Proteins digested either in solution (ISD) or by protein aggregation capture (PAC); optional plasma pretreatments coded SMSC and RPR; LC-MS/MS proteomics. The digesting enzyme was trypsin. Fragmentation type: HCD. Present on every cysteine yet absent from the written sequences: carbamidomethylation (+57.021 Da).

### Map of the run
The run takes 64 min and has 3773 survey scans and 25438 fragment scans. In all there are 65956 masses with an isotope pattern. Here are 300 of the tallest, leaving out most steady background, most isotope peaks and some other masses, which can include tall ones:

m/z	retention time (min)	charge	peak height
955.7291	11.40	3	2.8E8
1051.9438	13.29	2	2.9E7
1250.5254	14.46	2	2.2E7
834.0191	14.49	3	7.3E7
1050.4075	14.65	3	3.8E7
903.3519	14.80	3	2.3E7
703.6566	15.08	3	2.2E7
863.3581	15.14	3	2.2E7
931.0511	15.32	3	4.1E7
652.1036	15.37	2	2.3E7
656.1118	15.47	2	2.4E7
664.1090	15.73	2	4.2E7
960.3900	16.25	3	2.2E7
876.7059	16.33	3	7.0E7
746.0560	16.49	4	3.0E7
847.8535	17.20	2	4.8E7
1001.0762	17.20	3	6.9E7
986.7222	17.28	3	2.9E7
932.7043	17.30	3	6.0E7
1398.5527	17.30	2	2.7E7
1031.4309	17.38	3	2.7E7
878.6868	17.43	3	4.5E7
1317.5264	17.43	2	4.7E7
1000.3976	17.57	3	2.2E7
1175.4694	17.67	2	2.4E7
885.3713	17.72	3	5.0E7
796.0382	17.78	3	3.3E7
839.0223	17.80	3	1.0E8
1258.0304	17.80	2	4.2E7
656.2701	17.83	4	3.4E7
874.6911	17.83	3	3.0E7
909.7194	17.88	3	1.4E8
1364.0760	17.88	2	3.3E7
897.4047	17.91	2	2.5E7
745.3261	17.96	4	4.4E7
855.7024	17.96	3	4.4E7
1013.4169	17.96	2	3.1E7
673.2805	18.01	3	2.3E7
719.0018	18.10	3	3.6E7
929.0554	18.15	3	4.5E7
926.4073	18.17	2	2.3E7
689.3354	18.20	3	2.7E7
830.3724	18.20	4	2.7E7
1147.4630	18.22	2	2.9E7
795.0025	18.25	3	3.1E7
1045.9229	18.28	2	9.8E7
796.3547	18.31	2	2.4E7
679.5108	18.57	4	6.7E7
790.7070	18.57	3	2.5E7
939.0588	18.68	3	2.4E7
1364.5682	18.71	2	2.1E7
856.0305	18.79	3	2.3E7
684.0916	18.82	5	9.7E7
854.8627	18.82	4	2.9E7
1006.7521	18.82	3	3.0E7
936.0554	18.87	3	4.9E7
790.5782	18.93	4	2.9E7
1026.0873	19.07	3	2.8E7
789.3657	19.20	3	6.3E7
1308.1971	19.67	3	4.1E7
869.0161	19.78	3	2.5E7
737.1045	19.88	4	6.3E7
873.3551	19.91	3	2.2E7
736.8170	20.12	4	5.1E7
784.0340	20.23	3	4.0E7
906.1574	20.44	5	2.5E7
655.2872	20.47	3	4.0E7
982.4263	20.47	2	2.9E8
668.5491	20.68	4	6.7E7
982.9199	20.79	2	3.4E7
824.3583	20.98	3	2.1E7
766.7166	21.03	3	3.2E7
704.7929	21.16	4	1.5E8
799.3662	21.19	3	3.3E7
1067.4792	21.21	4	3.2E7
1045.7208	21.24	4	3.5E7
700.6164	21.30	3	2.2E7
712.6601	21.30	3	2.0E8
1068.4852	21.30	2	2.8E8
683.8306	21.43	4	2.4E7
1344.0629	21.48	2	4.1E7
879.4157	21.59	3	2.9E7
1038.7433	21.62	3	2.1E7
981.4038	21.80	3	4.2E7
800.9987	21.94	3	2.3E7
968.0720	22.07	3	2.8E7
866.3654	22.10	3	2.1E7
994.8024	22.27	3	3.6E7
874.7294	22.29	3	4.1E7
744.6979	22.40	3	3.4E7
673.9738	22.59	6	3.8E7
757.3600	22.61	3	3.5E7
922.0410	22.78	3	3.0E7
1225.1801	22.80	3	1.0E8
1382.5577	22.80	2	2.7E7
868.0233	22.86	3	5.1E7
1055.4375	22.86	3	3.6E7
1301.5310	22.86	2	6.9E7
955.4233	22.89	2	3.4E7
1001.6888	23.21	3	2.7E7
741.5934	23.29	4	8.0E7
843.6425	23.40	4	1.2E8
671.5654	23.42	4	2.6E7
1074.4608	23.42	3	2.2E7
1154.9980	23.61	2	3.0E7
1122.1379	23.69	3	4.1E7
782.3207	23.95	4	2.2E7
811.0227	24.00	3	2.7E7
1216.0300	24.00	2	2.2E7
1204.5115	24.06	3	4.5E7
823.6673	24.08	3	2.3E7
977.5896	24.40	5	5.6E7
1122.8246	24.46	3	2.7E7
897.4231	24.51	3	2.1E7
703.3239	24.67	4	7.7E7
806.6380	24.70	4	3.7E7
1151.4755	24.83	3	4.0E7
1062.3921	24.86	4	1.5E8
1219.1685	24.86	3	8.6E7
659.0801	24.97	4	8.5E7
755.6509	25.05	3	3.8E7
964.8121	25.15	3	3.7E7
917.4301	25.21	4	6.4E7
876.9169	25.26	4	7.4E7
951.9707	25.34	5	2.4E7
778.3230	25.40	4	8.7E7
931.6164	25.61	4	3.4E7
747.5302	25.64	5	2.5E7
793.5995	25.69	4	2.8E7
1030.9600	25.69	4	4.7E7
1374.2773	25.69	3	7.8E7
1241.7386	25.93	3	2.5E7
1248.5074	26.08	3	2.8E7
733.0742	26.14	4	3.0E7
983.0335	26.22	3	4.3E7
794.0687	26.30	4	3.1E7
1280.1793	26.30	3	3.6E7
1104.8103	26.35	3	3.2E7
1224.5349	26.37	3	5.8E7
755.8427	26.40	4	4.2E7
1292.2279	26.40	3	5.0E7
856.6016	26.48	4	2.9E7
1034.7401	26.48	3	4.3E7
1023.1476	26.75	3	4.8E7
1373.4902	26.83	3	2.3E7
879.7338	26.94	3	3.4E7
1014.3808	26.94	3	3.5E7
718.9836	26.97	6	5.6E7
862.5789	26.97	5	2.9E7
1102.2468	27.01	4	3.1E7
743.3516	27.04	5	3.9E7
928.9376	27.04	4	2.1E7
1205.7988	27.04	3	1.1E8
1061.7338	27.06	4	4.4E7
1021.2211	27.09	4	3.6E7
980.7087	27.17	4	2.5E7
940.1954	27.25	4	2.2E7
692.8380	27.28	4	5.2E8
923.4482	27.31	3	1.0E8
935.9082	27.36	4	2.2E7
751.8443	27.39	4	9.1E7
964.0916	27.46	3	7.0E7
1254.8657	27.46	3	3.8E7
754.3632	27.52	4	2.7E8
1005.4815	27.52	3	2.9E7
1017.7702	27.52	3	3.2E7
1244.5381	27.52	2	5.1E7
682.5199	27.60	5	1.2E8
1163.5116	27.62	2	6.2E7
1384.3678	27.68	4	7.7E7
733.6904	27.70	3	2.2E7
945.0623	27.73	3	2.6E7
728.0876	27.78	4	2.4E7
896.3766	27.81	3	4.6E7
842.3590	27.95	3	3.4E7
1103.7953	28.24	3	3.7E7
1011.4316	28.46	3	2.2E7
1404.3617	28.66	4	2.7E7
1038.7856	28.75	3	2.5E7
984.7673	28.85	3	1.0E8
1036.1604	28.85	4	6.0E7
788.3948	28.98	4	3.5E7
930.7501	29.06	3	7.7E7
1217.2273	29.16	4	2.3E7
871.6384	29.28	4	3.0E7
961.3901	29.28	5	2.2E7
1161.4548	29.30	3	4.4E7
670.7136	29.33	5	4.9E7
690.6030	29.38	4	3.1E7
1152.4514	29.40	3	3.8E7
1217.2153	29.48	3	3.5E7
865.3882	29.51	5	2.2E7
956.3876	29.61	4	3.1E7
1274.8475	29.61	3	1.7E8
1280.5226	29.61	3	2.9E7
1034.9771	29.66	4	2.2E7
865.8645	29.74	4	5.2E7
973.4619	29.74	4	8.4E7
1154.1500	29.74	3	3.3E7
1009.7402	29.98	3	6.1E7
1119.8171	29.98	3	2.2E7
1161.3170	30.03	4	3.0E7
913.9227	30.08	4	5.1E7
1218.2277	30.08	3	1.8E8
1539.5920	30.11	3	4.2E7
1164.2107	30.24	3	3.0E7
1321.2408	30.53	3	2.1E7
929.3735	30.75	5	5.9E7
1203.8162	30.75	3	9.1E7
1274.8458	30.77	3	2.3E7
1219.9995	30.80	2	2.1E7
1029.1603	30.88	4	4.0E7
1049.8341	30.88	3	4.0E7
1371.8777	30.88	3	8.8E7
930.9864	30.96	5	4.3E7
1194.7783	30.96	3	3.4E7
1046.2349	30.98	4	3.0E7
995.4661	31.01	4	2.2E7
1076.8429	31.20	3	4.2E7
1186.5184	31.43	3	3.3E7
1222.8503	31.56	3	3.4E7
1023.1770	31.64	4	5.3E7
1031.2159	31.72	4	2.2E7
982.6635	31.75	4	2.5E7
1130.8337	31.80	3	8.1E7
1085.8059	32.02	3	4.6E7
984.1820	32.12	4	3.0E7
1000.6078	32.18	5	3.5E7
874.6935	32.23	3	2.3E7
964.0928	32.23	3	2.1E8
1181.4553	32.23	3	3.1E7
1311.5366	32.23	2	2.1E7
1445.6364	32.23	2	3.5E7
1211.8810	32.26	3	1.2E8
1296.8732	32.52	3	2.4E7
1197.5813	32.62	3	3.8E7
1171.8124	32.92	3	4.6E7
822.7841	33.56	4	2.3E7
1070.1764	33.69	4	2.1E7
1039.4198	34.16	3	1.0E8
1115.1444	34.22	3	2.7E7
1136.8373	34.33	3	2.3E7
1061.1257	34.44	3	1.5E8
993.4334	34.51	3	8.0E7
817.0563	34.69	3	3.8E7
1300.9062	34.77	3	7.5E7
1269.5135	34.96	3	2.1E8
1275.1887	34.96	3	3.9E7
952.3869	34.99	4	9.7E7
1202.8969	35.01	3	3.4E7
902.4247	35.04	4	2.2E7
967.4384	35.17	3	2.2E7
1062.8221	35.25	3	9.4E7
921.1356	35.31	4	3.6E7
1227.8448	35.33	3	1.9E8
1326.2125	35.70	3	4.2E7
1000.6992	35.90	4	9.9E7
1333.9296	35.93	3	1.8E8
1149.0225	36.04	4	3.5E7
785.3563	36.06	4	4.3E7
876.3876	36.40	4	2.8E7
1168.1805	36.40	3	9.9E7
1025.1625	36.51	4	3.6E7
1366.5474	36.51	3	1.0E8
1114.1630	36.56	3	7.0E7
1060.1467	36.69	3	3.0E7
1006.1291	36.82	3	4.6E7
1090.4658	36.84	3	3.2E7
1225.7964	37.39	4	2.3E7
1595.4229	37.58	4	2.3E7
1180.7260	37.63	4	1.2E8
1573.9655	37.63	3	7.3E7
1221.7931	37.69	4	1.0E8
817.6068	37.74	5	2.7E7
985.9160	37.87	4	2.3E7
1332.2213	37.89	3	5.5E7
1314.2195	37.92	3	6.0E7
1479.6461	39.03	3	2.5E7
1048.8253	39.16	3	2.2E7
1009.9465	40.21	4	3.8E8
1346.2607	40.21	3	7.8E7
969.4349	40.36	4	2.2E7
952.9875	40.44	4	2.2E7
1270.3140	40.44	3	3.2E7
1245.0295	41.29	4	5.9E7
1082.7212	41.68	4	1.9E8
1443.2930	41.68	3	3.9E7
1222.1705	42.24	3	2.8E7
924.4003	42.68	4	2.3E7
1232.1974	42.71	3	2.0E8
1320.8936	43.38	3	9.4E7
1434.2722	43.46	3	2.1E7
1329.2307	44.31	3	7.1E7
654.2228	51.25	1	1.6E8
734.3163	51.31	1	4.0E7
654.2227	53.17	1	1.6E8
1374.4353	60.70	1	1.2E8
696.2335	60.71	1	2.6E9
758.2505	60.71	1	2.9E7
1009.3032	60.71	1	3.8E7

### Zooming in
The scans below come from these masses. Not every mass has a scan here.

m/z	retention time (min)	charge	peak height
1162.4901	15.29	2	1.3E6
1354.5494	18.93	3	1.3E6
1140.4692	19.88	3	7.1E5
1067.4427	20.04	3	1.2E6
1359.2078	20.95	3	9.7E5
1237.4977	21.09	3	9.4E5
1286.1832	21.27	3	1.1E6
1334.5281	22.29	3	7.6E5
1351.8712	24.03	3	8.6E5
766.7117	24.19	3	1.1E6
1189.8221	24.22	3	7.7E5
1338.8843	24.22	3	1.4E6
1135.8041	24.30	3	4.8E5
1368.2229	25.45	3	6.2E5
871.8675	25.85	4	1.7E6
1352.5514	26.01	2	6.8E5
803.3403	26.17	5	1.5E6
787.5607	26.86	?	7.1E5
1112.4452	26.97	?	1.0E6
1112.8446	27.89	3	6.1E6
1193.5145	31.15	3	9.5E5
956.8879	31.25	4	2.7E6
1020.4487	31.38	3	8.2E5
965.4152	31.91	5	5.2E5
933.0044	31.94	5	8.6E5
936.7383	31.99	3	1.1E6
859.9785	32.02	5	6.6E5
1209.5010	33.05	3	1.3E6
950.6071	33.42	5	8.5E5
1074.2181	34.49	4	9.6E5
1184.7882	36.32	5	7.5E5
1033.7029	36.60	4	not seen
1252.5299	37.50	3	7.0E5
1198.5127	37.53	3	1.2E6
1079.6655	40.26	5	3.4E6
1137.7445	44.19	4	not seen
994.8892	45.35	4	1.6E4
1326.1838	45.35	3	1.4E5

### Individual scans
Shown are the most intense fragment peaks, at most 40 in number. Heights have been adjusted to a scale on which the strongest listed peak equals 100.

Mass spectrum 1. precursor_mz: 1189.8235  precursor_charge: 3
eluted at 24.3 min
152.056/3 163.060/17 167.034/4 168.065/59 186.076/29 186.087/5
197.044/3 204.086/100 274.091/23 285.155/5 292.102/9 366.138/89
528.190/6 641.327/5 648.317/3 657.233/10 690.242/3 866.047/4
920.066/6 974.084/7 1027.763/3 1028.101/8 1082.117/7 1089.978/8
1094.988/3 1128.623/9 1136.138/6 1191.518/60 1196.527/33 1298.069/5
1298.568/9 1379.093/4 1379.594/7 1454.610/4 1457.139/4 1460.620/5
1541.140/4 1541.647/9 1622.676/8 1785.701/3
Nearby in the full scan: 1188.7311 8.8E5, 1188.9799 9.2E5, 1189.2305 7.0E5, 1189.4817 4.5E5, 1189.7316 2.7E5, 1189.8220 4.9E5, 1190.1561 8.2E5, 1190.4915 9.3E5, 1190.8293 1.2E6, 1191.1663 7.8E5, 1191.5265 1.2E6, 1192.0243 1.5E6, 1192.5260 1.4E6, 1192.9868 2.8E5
Interpreted peaks: none
Suggested sequence: no confident match

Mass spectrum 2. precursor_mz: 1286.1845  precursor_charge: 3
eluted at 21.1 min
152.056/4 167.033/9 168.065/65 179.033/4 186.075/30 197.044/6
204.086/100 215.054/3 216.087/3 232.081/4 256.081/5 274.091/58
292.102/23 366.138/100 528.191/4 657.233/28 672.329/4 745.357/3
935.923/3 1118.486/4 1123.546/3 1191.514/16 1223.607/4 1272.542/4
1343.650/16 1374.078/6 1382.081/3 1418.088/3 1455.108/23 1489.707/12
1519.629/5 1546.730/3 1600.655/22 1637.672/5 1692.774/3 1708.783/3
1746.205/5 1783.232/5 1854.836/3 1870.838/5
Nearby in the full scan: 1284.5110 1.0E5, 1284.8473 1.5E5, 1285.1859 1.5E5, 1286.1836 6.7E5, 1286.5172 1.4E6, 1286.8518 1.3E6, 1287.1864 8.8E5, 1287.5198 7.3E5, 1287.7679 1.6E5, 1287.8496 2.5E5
Interpreted peaks: none
Suggested sequence: unidentified

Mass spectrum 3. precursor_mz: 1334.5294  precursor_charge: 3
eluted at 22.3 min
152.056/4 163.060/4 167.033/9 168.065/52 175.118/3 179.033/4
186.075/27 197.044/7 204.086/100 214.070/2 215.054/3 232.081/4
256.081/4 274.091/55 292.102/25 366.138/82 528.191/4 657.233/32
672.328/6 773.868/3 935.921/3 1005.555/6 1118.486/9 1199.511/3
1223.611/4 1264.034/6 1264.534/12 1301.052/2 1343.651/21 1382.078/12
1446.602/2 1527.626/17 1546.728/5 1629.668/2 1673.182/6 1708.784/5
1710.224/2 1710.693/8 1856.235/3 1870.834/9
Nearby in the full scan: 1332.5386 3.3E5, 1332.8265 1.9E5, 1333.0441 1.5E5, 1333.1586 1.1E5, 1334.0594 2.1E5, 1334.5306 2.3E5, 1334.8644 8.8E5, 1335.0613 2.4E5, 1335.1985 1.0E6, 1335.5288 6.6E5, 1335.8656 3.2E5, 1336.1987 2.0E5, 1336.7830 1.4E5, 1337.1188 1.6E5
Interpreted peaks: none
Suggested sequence: no reliable match

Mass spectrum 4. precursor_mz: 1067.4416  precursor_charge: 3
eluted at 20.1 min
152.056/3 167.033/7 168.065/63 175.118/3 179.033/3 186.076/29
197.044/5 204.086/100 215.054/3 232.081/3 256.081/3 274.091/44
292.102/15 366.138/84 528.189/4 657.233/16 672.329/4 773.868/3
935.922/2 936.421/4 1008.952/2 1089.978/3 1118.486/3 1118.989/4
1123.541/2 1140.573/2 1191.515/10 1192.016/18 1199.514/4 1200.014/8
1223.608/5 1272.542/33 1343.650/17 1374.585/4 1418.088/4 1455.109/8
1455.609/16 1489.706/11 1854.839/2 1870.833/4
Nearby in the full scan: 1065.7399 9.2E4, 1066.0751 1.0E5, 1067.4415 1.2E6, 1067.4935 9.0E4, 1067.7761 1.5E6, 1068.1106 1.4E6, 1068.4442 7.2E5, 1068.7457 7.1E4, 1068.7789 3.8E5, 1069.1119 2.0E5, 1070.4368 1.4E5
Interpreted peaks: none
Suggested sequence: unassigned

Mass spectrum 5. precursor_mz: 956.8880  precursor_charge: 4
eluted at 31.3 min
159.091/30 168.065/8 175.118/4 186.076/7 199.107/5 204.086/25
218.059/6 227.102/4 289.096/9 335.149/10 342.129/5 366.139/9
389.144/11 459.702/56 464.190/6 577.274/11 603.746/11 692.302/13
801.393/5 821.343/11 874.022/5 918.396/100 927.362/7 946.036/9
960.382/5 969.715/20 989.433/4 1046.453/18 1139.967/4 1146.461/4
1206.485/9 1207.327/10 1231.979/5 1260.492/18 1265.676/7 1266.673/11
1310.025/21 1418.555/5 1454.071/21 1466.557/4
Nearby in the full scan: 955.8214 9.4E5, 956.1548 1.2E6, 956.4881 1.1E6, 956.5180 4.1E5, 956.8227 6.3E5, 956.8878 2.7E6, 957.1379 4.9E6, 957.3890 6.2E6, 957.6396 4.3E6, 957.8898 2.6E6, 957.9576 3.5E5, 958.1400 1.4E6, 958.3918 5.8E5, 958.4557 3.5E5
Interpreted peaks: 159.091 [imm W] | 175.118 [y1] | 199.107 [internal PE-CO] | 218.059 [internal CG] | 227.102 [internal PE] | 289.096 [internal CGA] | 335.149 [y2] | 342.129 [internal PED] | 389.144 [b3] | 459.702 [y7++] | 464.190 [y3] | 577.274 [y4] | 603.746 [y10++] | 692.302 [y5] | 821.343 [y6] | 918.396 [y7] | 946.036 [b26+++] | 969.715 [b27+++] | 989.433 [y8] | 1046.453 [y9] | 1206.485 [y10] | 1231.979 [b22++] | 1260.492 [b23++] | 1310.025 [b24++] | 1418.555 [b26++] | 1454.071 [b27++]
Suggested sequence: SDWINEDHPSSGSDDGDRETFDGVCGAPEDIECR
Conf.: 90%

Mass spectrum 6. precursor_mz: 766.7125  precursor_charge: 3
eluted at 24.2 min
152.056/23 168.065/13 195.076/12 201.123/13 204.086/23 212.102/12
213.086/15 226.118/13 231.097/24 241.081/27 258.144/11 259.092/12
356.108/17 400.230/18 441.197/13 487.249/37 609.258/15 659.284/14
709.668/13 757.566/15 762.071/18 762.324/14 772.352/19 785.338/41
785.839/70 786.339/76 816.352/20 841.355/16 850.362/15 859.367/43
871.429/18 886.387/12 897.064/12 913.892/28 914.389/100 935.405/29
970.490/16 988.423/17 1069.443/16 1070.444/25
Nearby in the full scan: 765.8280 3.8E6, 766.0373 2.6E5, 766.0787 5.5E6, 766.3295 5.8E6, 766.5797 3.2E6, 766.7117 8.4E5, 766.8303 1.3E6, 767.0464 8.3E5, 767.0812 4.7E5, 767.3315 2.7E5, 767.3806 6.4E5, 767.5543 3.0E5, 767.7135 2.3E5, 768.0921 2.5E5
Interpreted peaks: 400.230 [y3] | 772.352 [y6] | 871.429 [y7] | 970.490 [y8] | 1070.444 [b9-NH3]
Suggested sequence: QVEKEETNEIQVVNEEPQR
Conf.: 60%

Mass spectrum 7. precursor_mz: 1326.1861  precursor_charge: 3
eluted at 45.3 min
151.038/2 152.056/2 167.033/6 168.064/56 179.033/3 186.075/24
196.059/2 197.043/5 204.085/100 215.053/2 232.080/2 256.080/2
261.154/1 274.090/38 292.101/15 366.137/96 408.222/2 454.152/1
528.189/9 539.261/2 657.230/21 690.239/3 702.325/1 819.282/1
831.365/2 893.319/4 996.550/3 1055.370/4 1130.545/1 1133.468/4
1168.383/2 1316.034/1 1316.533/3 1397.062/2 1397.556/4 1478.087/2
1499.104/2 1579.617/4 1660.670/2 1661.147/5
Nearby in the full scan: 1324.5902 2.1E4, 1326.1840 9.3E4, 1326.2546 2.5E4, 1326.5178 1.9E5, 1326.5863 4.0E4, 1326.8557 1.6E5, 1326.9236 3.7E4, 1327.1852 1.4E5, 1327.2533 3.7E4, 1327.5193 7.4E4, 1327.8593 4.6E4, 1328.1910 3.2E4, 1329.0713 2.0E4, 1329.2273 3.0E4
Interpreted peaks: 168.064 [HexNAc-2H2O] | 186.075 [HexNAc-H2O] | 204.085 [HexNAc] | 261.154 [y2] | 274.090 [NeuAc-H2O] | 292.101 [NeuAc] | 366.137 [HexHexNAc] | 408.222 [y3] | 528.189 [Hex2HexNAc] | 539.261 [y4] | 657.230 [HexHexNAcNeuAc] | 702.325 [y5] | 819.282 [b8] | 831.365 [y6] | 1133.468 [Y1++] | 1316.034 [Y3++] | 1316.533 [Y3++ M+1] | 1397.062 [Y4++] | 1397.556 [Y4++ M+1] | 1478.087 [Y5++]
Suggested sequence: DADACN[+1913.6770]ATNWIEYMFNK
Conf.: 90%

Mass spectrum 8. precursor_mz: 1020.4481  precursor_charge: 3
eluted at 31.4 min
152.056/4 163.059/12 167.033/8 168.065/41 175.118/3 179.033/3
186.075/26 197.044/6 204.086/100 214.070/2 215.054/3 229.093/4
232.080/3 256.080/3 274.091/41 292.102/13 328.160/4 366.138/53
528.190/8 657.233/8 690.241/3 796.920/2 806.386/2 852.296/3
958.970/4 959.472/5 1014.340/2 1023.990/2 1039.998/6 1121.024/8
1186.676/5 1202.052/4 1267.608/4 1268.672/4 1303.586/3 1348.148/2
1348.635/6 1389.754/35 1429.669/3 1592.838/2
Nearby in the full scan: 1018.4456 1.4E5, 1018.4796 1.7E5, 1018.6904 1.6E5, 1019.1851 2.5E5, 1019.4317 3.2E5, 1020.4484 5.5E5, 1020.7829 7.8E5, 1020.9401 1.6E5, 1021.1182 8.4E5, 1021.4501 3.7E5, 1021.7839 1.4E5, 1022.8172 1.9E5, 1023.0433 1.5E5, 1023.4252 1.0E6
Interpreted peaks: 168.065 [HexNAc-2H2O] | 186.075 [HexNAc-H2O] | 204.086 [HexNAc] | 229.093 [b2] | 274.091 [NeuAc-H2O] | 292.102 [NeuAc] | 328.160 [b3] | 366.138 [HexHexNAc] | 528.190 [Hex2HexNAc] | 657.233 [HexHexNAcNeuAc] | 796.920 [Y2++] | 958.970 [Y4++] | 959.472 [Y4++ M+1] | 1039.998 [Y5++] | 1186.676 [Y0] | 1389.754 [Y1] | 1592.838 [Y2]
Suggested sequence: NNVITLN[+1872.6505]ITGK
Conf.: 90%

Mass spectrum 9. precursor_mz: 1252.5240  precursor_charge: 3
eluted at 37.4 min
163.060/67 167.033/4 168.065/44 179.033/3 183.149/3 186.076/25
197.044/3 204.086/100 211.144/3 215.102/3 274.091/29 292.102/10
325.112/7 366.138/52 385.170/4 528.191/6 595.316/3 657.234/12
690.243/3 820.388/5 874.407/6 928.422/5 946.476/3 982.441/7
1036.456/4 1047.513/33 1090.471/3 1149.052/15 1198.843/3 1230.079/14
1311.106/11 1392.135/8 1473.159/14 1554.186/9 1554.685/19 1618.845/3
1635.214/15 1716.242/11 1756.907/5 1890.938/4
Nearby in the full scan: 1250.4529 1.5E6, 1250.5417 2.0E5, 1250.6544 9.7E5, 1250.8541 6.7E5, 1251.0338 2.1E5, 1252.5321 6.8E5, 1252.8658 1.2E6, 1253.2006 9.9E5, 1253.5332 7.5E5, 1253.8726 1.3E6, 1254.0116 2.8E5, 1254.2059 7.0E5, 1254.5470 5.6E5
Interpreted peaks: none
Suggested sequence: unidentified

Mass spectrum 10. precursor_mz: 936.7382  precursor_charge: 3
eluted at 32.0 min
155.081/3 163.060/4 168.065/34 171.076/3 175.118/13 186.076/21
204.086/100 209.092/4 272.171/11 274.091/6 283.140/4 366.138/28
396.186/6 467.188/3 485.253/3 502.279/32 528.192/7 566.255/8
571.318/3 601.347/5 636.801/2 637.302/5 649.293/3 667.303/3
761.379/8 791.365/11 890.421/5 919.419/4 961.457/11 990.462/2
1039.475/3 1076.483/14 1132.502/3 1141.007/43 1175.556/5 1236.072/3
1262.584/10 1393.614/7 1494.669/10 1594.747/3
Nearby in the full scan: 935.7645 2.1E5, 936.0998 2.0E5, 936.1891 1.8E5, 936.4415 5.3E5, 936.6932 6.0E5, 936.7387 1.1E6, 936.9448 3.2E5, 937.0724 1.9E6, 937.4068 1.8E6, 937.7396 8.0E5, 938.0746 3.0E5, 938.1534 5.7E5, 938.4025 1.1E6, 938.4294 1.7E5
Interpreted peaks: 155.081 [internal PG] | 168.065 [HexNAc-2H2O] | 175.118 [y1] | 186.076 [HexNAc-H2O] | 204.086 [HexNAc] | 209.092 [b2-H2O] | 366.138 [HexHexNAc] | 467.188 [b5-H2O] | 485.253 [y4-NH3] | 502.279 [y4] | 528.192 [Hex2HexNAc] | 566.255 [b6-H2O] | 601.347 [y5] | 667.303 [b7-H2O] | 761.379 [y6] | 890.421 [y7] | 961.457 [y8] | 1039.475 [Y0++] | 1076.483 [y9] | 1141.007 [Y1++] | 1175.556 [y10] | 1262.584 [y11] | 1393.614 [y12] | 1494.669 [y13]
Suggested sequence: EPGSN[+730.2644]VTMSVDAECVPMVR
Conf.: 90%

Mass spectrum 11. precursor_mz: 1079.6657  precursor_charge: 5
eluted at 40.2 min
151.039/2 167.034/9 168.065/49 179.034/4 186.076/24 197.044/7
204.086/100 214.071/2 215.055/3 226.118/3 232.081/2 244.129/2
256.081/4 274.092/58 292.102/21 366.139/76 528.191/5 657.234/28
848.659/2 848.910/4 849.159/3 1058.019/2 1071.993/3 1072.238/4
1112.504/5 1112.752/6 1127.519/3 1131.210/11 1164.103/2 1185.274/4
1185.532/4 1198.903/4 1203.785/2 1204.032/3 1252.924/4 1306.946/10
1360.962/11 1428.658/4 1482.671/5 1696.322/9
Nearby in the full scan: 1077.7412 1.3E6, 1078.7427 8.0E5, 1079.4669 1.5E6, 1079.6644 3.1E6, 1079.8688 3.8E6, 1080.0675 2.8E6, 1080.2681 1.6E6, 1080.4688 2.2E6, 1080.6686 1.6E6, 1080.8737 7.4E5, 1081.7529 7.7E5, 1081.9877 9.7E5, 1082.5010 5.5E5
Interpreted peaks: none
Suggested sequence: no confident match

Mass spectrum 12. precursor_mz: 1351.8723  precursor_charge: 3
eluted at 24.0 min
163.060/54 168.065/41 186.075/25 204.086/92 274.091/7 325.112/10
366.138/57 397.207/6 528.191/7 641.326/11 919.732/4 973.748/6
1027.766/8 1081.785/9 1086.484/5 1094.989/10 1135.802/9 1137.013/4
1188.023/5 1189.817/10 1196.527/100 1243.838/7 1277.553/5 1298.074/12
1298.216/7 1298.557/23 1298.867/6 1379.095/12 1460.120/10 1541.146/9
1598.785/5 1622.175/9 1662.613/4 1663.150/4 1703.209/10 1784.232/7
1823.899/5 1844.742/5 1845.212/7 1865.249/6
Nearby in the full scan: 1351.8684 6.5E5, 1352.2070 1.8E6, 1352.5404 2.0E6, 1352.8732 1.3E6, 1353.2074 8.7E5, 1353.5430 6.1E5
Interpreted peaks: none
Suggested sequence: unknown

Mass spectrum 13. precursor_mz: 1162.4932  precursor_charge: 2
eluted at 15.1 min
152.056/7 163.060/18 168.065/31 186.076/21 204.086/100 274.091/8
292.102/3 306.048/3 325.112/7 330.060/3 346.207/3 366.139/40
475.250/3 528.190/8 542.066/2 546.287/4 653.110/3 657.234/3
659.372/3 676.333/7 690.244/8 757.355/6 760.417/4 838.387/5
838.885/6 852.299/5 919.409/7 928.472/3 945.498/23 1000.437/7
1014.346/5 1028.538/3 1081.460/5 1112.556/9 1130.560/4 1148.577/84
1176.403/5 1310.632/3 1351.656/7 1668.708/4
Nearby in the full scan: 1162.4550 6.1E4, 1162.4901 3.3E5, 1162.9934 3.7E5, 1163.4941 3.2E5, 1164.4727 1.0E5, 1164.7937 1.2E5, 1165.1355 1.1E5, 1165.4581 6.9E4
Interpreted peaks: 168.065 [HexNAc-2H2O] | 186.076 [HexNAc-H2O] | 204.086 [HexNAc] | 346.207 [y3] | 366.139 [HexHexNAc] | 475.250 [y4] | 528.190 [Hex2HexNAc] | 546.287 [y5] | 659.372 [y6] | 676.333 [Y2++] | 757.355 [Y3++] | 760.417 [y7] | 838.387 [Y4++] | 838.885 [Y4++ M+1] | 919.409 [Y5++] | 945.498 [Y0] | 1148.577 [Y1] | 1351.656 [Y2]
Suggested sequence: NATLAEQAK, glycosylated (about 1378 Da of glycan, composition uncertain)
Conf.: 90%

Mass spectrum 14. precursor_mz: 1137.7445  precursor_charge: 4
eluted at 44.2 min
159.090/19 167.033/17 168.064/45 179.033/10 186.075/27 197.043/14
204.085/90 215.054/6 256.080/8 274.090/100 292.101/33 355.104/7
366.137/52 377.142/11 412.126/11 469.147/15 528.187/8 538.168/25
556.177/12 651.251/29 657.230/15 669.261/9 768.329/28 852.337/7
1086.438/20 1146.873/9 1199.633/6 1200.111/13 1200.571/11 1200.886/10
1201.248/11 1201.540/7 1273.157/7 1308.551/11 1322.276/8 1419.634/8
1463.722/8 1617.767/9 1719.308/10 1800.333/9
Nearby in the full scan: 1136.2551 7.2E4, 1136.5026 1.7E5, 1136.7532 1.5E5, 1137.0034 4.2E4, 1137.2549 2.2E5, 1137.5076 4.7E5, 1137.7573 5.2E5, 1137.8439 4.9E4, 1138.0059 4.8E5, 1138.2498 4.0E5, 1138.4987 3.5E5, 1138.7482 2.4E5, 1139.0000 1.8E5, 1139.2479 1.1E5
Interpreted peaks: none
Suggested sequence: no reliable match

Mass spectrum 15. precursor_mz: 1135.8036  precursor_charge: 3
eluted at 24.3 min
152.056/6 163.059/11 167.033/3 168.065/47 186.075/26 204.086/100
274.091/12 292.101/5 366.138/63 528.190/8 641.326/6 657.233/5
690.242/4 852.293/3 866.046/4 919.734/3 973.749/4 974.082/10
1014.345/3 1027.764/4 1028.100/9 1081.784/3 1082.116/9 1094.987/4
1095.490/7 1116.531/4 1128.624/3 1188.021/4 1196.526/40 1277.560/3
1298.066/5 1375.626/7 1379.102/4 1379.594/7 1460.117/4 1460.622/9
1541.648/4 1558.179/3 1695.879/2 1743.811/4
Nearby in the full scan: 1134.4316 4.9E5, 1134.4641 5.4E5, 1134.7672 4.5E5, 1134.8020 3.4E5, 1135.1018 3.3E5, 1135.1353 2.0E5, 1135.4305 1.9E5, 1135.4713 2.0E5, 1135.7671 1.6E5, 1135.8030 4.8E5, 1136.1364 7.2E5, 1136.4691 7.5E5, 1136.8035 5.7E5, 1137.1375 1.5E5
Interpreted peaks: none
Suggested sequence: unknown

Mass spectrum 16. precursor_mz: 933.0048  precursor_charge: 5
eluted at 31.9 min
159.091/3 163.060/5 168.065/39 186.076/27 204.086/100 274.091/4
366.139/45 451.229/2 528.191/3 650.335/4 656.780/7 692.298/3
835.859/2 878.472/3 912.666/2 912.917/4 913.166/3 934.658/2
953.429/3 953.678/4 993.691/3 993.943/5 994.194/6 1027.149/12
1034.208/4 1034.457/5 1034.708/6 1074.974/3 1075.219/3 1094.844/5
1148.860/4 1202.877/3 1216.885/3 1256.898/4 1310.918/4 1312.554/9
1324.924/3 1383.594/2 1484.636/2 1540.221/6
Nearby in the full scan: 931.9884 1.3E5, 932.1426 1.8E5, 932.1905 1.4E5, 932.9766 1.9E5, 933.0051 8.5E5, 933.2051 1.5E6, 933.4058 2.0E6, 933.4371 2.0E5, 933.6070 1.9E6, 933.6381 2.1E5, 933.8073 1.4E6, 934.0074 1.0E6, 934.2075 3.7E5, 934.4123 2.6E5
Interpreted peaks: 159.091 [imm W] | 168.065 [HexNAc-2H2O] | 186.076 [HexNAc-H2O] | 204.086 [HexNAc] | 366.139 [HexHexNAc] | 451.229 [b4] | 528.191 [Hex2HexNAc] | 650.335 [y6] | 656.780 [y12++] | 692.298 [y13++] | 835.859 [y15++] | 878.472 [b9] | 1027.149 [Y1+++] | 1094.844 [Y2+++] | 1148.860 [Y3+++] | 1202.877 [Y4+++] | 1256.898 [Y5+++] | 1312.554 [y12] | 1383.594 [y13] | 1484.636 [y14] | 1540.221 [Y1++]
Suggested sequence: AEIHGGSLINLTWTAPGDDYDHGTAHK plus an N-glycan near 1785 Da; its composition is open
Conf.: 90%

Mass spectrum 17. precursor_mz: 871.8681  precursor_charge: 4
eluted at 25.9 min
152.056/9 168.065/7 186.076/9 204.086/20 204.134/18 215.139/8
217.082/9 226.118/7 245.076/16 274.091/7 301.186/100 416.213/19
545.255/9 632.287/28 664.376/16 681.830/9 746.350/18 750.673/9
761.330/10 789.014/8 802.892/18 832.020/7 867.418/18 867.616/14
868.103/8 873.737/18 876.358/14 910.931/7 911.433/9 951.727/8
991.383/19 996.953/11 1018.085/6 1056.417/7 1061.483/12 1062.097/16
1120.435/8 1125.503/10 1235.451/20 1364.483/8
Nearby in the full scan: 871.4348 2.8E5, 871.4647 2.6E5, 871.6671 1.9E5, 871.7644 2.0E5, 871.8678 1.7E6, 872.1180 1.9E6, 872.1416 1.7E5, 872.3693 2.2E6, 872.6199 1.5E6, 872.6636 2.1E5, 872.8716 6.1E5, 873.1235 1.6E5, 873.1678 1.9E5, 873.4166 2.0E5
Interpreted peaks: 204.134 [y2] | 217.082 [internal ES] | 245.076 [internal ED] | 301.186 [y3] | 416.213 [y4] | 545.255 [y5] | 632.287 [y6] | 664.376 [b6] | 681.830 [b12++] | 746.350 [b13++] | 750.673 [b20+++] | 761.330 [y7] | 789.014 [b21+++] | 802.892 [b14++] | 832.020 [b22+++] | 867.418 [b15++] | 867.616 [prec-NH3++++] | 876.358 [y8] | 910.931 [b16++] | 911.433 [b16++ M+1] | 951.727 [b25+++] | 991.383 [y9] | 996.953 [b18++] | 1062.097 [b28+++] | 1120.435 [y10] | 1125.503 [b20++] | 1235.451 [y11] | 1364.483 [y12]
Suggested sequence: LKDLGHPVEEEDELESGDQEDEDDESEDPGK
Conf.: 99%

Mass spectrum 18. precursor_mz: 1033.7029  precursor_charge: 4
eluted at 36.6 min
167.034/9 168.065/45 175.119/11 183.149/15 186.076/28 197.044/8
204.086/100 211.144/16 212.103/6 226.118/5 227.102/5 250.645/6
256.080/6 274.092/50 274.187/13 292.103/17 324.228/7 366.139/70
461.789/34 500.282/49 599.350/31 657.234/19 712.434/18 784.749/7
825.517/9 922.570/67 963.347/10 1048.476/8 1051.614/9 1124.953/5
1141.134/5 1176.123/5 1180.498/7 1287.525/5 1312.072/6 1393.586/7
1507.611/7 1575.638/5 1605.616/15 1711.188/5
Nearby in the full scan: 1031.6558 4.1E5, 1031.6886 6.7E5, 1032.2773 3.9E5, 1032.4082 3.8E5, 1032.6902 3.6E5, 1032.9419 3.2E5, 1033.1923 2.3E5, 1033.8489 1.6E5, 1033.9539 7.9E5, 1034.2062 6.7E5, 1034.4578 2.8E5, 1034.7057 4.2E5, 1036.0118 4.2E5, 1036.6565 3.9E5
Interpreted peaks: 175.119 [y1] | 250.645 [y4++] | 274.187 [y2] | 324.228 [internal PLI] | 461.789 [y8++] | 500.282 [y4] | 599.350 [y5] | 712.434 [y6] | 825.517 [y7] | 922.570 [y8] | 963.347 [b9] | 1051.614 [y9] | 1287.525 [b12] | 1507.611 [b14] | 1605.616 [b28++]
Suggested sequence: AEGQSCESNPNLGYPCNHVMLSCCEGEEPLIVPEVR
Conf.: 90%

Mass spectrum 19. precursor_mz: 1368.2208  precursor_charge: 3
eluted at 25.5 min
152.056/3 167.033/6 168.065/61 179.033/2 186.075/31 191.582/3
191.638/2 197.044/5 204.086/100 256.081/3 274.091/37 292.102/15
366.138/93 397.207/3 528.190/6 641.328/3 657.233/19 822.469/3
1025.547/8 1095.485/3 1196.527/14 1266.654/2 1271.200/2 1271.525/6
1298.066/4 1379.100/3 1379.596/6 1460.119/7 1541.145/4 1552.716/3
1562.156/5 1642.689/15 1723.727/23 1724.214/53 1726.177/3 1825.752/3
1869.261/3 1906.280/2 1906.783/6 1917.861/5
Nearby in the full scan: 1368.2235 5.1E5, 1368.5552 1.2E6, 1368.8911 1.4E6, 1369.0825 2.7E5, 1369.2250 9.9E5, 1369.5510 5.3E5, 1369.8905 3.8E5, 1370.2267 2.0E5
Interpreted peaks: none
Suggested sequence: no reliable match

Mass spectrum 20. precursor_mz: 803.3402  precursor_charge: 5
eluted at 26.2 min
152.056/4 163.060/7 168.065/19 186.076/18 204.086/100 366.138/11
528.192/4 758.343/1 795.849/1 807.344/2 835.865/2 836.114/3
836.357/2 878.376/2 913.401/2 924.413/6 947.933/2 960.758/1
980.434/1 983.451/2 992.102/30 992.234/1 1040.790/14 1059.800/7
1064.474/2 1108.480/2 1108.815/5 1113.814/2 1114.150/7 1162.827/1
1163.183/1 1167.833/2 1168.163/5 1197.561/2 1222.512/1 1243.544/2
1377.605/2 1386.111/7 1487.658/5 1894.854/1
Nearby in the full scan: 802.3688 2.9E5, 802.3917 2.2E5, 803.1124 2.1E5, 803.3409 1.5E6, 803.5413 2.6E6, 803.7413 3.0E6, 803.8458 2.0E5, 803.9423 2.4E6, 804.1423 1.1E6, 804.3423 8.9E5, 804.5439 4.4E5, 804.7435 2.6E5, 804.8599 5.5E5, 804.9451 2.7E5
Interpreted peaks: 168.065 [HexNAc-2H2O] | 186.076 [HexNAc-H2O] | 204.086 [HexNAc] | 366.138 [HexHexNAc] | 528.192 [Hex2HexNAc] | 807.344 [b7] | 878.376 [b8] | 924.413 [Y0+++] | 992.102 [Y1+++] | 1040.790 [Y1+Fuc+++] | 1059.800 [Y2+++] | 1064.474 [y18++] | 1108.480 [Y2+Fuc+++] | 1108.815 [Y2+Fuc+++ M+1] | 1113.814 [Y3+++] | 1114.150 [Y3+++ M+1] | 1167.833 [Y4+++] | 1168.163 [Y4+++ M+1] | 1197.561 [y10] | 1386.111 [Y0++] | 1487.658 [Y1++]
Suggested sequence: N[+1241.4545]ATYGHYAPGEEFHDVEDAETYKK
Conf.: 90%

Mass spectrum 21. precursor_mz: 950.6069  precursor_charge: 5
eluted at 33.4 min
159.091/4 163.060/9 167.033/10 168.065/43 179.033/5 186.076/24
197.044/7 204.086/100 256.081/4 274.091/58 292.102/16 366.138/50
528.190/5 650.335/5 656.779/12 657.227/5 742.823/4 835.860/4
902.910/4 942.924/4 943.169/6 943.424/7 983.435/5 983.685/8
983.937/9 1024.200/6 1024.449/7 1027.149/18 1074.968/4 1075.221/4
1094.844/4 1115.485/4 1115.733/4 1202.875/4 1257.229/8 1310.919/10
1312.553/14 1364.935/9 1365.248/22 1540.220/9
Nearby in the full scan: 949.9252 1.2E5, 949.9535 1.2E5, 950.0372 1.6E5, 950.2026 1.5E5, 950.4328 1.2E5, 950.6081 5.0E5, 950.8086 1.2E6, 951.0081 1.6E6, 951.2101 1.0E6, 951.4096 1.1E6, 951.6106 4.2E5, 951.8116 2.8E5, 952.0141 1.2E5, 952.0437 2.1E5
Interpreted peaks: none
Suggested sequence: none found

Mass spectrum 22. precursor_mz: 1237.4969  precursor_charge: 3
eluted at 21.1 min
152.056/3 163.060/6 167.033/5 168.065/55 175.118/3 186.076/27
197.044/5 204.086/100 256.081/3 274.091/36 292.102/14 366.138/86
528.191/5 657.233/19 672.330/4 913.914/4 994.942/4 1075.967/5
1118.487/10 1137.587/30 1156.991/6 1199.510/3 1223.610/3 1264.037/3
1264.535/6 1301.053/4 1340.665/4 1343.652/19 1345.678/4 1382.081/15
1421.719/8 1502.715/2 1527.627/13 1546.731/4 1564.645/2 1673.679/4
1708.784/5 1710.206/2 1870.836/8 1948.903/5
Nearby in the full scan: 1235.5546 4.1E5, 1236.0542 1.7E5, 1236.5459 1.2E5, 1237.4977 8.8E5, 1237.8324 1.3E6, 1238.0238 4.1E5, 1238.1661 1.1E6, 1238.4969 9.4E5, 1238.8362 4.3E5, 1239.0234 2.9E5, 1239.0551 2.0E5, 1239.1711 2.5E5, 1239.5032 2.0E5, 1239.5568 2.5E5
Interpreted peaks: none
Suggested sequence: none found

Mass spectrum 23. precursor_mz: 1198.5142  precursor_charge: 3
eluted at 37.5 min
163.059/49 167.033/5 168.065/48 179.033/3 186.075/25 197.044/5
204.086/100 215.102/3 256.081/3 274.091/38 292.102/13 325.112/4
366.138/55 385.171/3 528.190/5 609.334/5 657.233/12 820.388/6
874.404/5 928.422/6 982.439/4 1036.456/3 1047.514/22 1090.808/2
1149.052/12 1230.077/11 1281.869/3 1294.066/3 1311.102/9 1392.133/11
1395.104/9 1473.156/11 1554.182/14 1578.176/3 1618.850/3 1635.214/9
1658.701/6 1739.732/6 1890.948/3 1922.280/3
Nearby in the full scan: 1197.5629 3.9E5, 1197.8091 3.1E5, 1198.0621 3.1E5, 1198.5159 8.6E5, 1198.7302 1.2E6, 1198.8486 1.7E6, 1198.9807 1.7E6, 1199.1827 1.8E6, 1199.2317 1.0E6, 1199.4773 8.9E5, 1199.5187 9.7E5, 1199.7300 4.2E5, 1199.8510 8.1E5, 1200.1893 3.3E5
Interpreted peaks: none
Suggested sequence: none found

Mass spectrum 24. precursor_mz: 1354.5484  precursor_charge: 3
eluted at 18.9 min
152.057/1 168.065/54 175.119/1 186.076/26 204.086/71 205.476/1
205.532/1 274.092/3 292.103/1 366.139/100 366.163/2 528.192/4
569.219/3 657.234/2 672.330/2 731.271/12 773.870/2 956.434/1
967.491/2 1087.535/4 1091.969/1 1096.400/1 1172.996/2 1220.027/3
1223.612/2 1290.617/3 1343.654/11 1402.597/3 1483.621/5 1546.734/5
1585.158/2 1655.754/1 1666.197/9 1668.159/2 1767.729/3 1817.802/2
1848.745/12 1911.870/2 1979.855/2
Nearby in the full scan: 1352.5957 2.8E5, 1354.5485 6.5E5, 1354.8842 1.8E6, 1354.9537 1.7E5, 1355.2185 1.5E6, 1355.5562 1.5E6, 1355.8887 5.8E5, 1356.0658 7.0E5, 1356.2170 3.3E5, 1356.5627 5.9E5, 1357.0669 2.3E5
Interpreted peaks: none
Suggested sequence: unassigned

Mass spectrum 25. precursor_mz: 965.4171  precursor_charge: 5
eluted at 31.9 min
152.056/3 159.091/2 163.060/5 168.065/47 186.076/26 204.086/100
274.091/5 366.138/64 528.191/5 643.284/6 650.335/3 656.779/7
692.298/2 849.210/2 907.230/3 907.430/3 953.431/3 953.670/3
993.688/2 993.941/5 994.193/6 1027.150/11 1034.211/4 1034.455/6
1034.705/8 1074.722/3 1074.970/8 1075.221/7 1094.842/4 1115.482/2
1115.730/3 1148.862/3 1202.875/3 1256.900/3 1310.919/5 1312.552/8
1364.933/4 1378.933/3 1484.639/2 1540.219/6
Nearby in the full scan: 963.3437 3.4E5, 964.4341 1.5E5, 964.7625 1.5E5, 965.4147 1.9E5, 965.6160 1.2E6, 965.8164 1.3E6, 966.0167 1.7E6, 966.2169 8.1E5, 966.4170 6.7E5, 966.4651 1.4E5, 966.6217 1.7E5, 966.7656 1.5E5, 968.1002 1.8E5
Interpreted peaks: none
Suggested sequence: unknown

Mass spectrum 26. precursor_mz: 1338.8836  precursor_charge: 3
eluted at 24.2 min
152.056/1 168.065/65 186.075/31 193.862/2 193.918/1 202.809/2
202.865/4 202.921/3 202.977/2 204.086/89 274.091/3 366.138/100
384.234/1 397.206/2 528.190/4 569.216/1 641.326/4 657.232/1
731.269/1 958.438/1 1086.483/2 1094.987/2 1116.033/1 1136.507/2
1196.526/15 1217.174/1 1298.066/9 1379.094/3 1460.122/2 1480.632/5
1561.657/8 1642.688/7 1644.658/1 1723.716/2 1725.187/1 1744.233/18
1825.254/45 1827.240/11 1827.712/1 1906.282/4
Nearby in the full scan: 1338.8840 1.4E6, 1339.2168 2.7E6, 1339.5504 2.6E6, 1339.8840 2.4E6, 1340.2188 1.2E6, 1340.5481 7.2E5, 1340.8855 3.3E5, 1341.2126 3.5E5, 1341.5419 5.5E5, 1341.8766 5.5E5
Interpreted peaks: 168.065 [HexNAc-2H2O] | 186.075 [HexNAc-H2O] | 204.086 [HexNAc] | 366.138 [HexHexNAc] | 384.234 [b3] | 397.206 [y3] | 528.190 [Hex2HexNAc] | 641.326 [b5] | 958.438 [b8] | 1086.483 [b9] | 1094.987 [Y0++] | 1196.526 [Y1++] | 1298.066 [Y2++] | 1379.094 [Y3++] | 1460.122 [Y4++]
Suggested sequence: LRNPCTSEQN[+1825.6610]CTSPFSYK
Conf.: 90%

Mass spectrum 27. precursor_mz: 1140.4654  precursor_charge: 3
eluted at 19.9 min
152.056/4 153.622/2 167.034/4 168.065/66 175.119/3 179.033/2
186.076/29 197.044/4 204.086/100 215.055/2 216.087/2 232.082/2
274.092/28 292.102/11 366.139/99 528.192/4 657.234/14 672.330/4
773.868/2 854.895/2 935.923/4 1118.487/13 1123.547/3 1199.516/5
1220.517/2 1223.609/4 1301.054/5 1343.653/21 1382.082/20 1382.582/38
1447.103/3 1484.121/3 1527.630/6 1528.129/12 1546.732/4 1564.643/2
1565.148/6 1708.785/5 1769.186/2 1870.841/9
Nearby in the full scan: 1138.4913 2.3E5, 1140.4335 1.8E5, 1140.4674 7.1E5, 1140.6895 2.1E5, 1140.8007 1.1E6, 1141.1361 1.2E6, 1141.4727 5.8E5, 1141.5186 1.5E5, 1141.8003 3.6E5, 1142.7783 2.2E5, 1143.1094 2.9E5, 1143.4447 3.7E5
Interpreted peaks: none
Suggested sequence: unassigned

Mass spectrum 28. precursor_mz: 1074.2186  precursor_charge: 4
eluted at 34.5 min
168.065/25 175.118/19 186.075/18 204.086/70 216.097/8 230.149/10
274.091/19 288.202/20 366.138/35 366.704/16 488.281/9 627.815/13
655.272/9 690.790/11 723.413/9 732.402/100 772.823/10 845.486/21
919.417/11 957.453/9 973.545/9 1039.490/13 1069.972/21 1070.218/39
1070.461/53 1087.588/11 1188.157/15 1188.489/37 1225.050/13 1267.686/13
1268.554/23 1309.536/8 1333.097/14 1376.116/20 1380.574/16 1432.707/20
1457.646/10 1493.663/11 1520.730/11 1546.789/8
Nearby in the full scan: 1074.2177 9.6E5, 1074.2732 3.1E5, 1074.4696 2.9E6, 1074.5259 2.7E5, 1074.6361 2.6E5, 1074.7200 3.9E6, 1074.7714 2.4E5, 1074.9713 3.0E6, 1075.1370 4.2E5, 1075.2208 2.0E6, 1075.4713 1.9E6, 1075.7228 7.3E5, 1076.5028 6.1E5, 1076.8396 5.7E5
Interpreted peaks: 175.118 [y1] | 216.097 [internal SQ] | 230.149 [b2] | 288.202 [y2] | 366.704 [y6++] | 488.281 [y4] | 655.272 [b11++] | 690.790 [b12++] | 732.402 [y6] | 845.486 [y7] | 919.417 [b8] | 957.453 [y16++] | 973.545 [y8] | 1087.588 [y9] | 1188.157 [b30+++] | 1188.489 [b30+++ M+1] | 1225.050 [y20++] | 1309.536 [b11] | 1376.116 [y23++] | 1380.574 [b12] | 1432.707 [y12] | 1457.646 [y24++]
Suggested sequence: TKLECESACTEAYSQSDEQYACHLGCQNQLPFAELR
Conf.: 90%

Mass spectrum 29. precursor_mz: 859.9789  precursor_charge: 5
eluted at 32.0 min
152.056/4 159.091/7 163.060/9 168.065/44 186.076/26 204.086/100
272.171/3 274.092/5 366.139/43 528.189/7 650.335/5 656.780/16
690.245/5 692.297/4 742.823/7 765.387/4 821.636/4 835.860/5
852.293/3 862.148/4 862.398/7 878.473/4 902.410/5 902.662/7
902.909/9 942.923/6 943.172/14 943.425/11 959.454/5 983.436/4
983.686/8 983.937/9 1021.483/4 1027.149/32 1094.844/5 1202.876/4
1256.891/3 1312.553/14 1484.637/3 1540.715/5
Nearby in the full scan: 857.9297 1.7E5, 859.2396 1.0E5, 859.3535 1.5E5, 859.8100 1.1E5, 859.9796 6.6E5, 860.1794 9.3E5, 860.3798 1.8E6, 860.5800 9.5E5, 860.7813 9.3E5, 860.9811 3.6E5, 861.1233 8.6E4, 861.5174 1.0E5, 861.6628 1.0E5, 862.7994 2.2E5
Interpreted peaks: 159.091 [imm W] | 168.065 [HexNAc-2H2O] | 186.076 [HexNAc-H2O] | 204.086 [HexNAc] | 366.139 [HexHexNAc] | 528.189 [Hex2HexNAc] | 650.335 [y6] | 656.780 [y12++] | 692.297 [y13++] | 742.823 [y14++] | 765.387 [b8] | 835.860 [y15++] | 878.473 [b9] | 902.410 [Y4++++] | 902.662 [Y4++++ M+1] | 902.909 [Y4++++ M+2] | 942.923 [y17++] | 943.425 [y17++ M+1] | 959.454 [Y0+++] | 1027.149 [Y1+++] | 1094.844 [Y2+++] | 1202.876 [Y4+++] | 1256.891 [Y5+++] | 1312.553 [y12] | 1484.637 [y14]
Suggested sequence: AEIHGGSLINLTWTAPGDDYDHGTAHK with an N-glycan of about 1420 Da, composition not settled
Conf.: 90%

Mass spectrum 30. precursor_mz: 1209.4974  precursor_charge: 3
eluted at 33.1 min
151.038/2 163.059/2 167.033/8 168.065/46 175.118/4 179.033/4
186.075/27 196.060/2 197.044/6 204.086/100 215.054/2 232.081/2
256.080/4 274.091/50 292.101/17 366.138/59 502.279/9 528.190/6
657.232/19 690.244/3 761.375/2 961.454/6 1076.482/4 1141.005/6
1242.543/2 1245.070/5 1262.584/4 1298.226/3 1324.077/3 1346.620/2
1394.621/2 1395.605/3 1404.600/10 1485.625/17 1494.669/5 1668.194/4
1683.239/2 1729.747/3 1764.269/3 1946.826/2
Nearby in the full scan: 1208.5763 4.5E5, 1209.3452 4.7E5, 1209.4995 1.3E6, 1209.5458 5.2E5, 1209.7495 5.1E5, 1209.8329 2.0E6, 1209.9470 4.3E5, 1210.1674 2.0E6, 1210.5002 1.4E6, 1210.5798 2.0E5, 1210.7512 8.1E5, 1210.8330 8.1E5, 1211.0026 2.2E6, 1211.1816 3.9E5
Interpreted peaks: 168.065 [HexNAc-2H2O] | 175.118 [y1] | 186.075 [HexNAc-H2O] | 204.086 [HexNAc] | 274.091 [NeuAc-H2O] | 292.101 [NeuAc] | 366.138 [HexHexNAc] | 502.279 [y4] | 528.190 [Hex2HexNAc] | 657.232 [HexHexNAcNeuAc] | 761.375 [y6] | 961.454 [y8] | 1076.482 [y9] | 1141.005 [Y1++] | 1242.543 [Y2++] | 1262.584 [y11] | 1404.600 [Y4++] | 1485.625 [Y5++] | 1494.669 [y13]
Suggested sequence: EPGSN[+1548.5448]VTMSVDAECVPMVR
Conf.: 90%

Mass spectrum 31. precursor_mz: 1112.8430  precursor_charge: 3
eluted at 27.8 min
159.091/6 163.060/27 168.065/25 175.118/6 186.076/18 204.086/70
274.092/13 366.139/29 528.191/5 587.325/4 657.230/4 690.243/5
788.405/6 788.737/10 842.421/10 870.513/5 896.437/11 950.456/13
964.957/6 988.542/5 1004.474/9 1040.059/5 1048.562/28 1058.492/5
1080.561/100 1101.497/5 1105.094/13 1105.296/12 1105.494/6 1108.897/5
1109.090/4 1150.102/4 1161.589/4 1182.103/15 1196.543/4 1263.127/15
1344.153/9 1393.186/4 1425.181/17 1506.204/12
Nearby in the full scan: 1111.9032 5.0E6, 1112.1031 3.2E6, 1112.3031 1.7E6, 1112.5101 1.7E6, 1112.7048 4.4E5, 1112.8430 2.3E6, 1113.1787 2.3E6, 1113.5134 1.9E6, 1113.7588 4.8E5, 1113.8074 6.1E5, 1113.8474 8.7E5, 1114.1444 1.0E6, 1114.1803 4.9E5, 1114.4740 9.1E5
Interpreted peaks: none
Suggested sequence: unassigned

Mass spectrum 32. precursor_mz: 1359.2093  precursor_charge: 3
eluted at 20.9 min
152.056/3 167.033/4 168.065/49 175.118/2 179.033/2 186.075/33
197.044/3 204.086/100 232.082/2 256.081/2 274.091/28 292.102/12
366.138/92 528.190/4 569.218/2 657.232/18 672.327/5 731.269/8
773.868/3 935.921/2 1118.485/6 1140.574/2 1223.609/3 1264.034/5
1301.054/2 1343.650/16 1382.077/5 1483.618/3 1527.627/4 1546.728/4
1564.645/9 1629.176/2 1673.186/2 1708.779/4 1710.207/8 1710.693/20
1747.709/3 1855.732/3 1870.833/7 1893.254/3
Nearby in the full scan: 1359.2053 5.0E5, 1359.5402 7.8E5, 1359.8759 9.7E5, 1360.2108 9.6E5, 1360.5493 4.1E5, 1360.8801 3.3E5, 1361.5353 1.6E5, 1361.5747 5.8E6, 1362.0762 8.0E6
Interpreted peaks: none
Suggested sequence: unknown

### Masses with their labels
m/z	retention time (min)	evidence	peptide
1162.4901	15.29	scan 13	NATLAEQAK plus an N-glycan near 1378 Da; its composition is open
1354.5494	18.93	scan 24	unknown
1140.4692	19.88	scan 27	unknown
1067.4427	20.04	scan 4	unknown
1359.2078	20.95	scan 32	unknown
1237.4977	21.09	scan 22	unknown
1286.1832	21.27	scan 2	unknown
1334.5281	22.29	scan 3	unknown
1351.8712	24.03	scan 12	unknown
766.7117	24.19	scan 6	QVEKEETNEIQVVNEEPQR (uncertain)
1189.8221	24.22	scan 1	unknown
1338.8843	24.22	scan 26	LRNPCTSEQN[+1825.6610]CTSPFSYK
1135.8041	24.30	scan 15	unknown
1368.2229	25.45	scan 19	unknown
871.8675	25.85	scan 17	LKDLGHPVEEEDELESGDQEDEDDESEDPGK
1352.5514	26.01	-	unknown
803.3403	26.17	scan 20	N[+1241.4545]ATYGHYAPGEEFHDVEDAETYKK
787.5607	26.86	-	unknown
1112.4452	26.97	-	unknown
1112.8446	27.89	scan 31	unknown
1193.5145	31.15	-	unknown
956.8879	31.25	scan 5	SDWINEDHPSSGSDDGDRETFDGVCGAPEDIECR
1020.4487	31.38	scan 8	NNVITLN[+1872.6505]ITGK
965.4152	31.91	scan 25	unknown
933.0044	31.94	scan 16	AEIHGGSLINLTWTAPGDDYDHGTAHK with an N-glycan of about 1785 Da, composition not settled
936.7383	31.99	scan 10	EPGSN[+730.2644]VTMSVDAECVPMVR
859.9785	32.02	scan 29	AEIHGGSLINLTWTAPGDDYDHGTAHK with an N-glycan of about 1420 Da, composition not settled
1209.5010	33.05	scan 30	EPGSN[+1548.5448]VTMSVDAECVPMVR
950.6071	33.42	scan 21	unknown
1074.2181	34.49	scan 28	TKLECESACTEAYSQSDEQYACHLGCQNQLPFAELR
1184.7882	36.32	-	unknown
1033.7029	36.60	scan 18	AEGQSCESNPNLGYPCNHVMLSCCEGEEPLIVPEVR
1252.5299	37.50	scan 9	unknown
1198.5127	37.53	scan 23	unknown
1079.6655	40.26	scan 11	unknown
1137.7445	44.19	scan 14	unknown
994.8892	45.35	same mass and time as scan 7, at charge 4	DADACN[+1913.6770]ATNWIEYMFNK
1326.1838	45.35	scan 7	DADACN[+1913.6770]ATNWIEYMFNK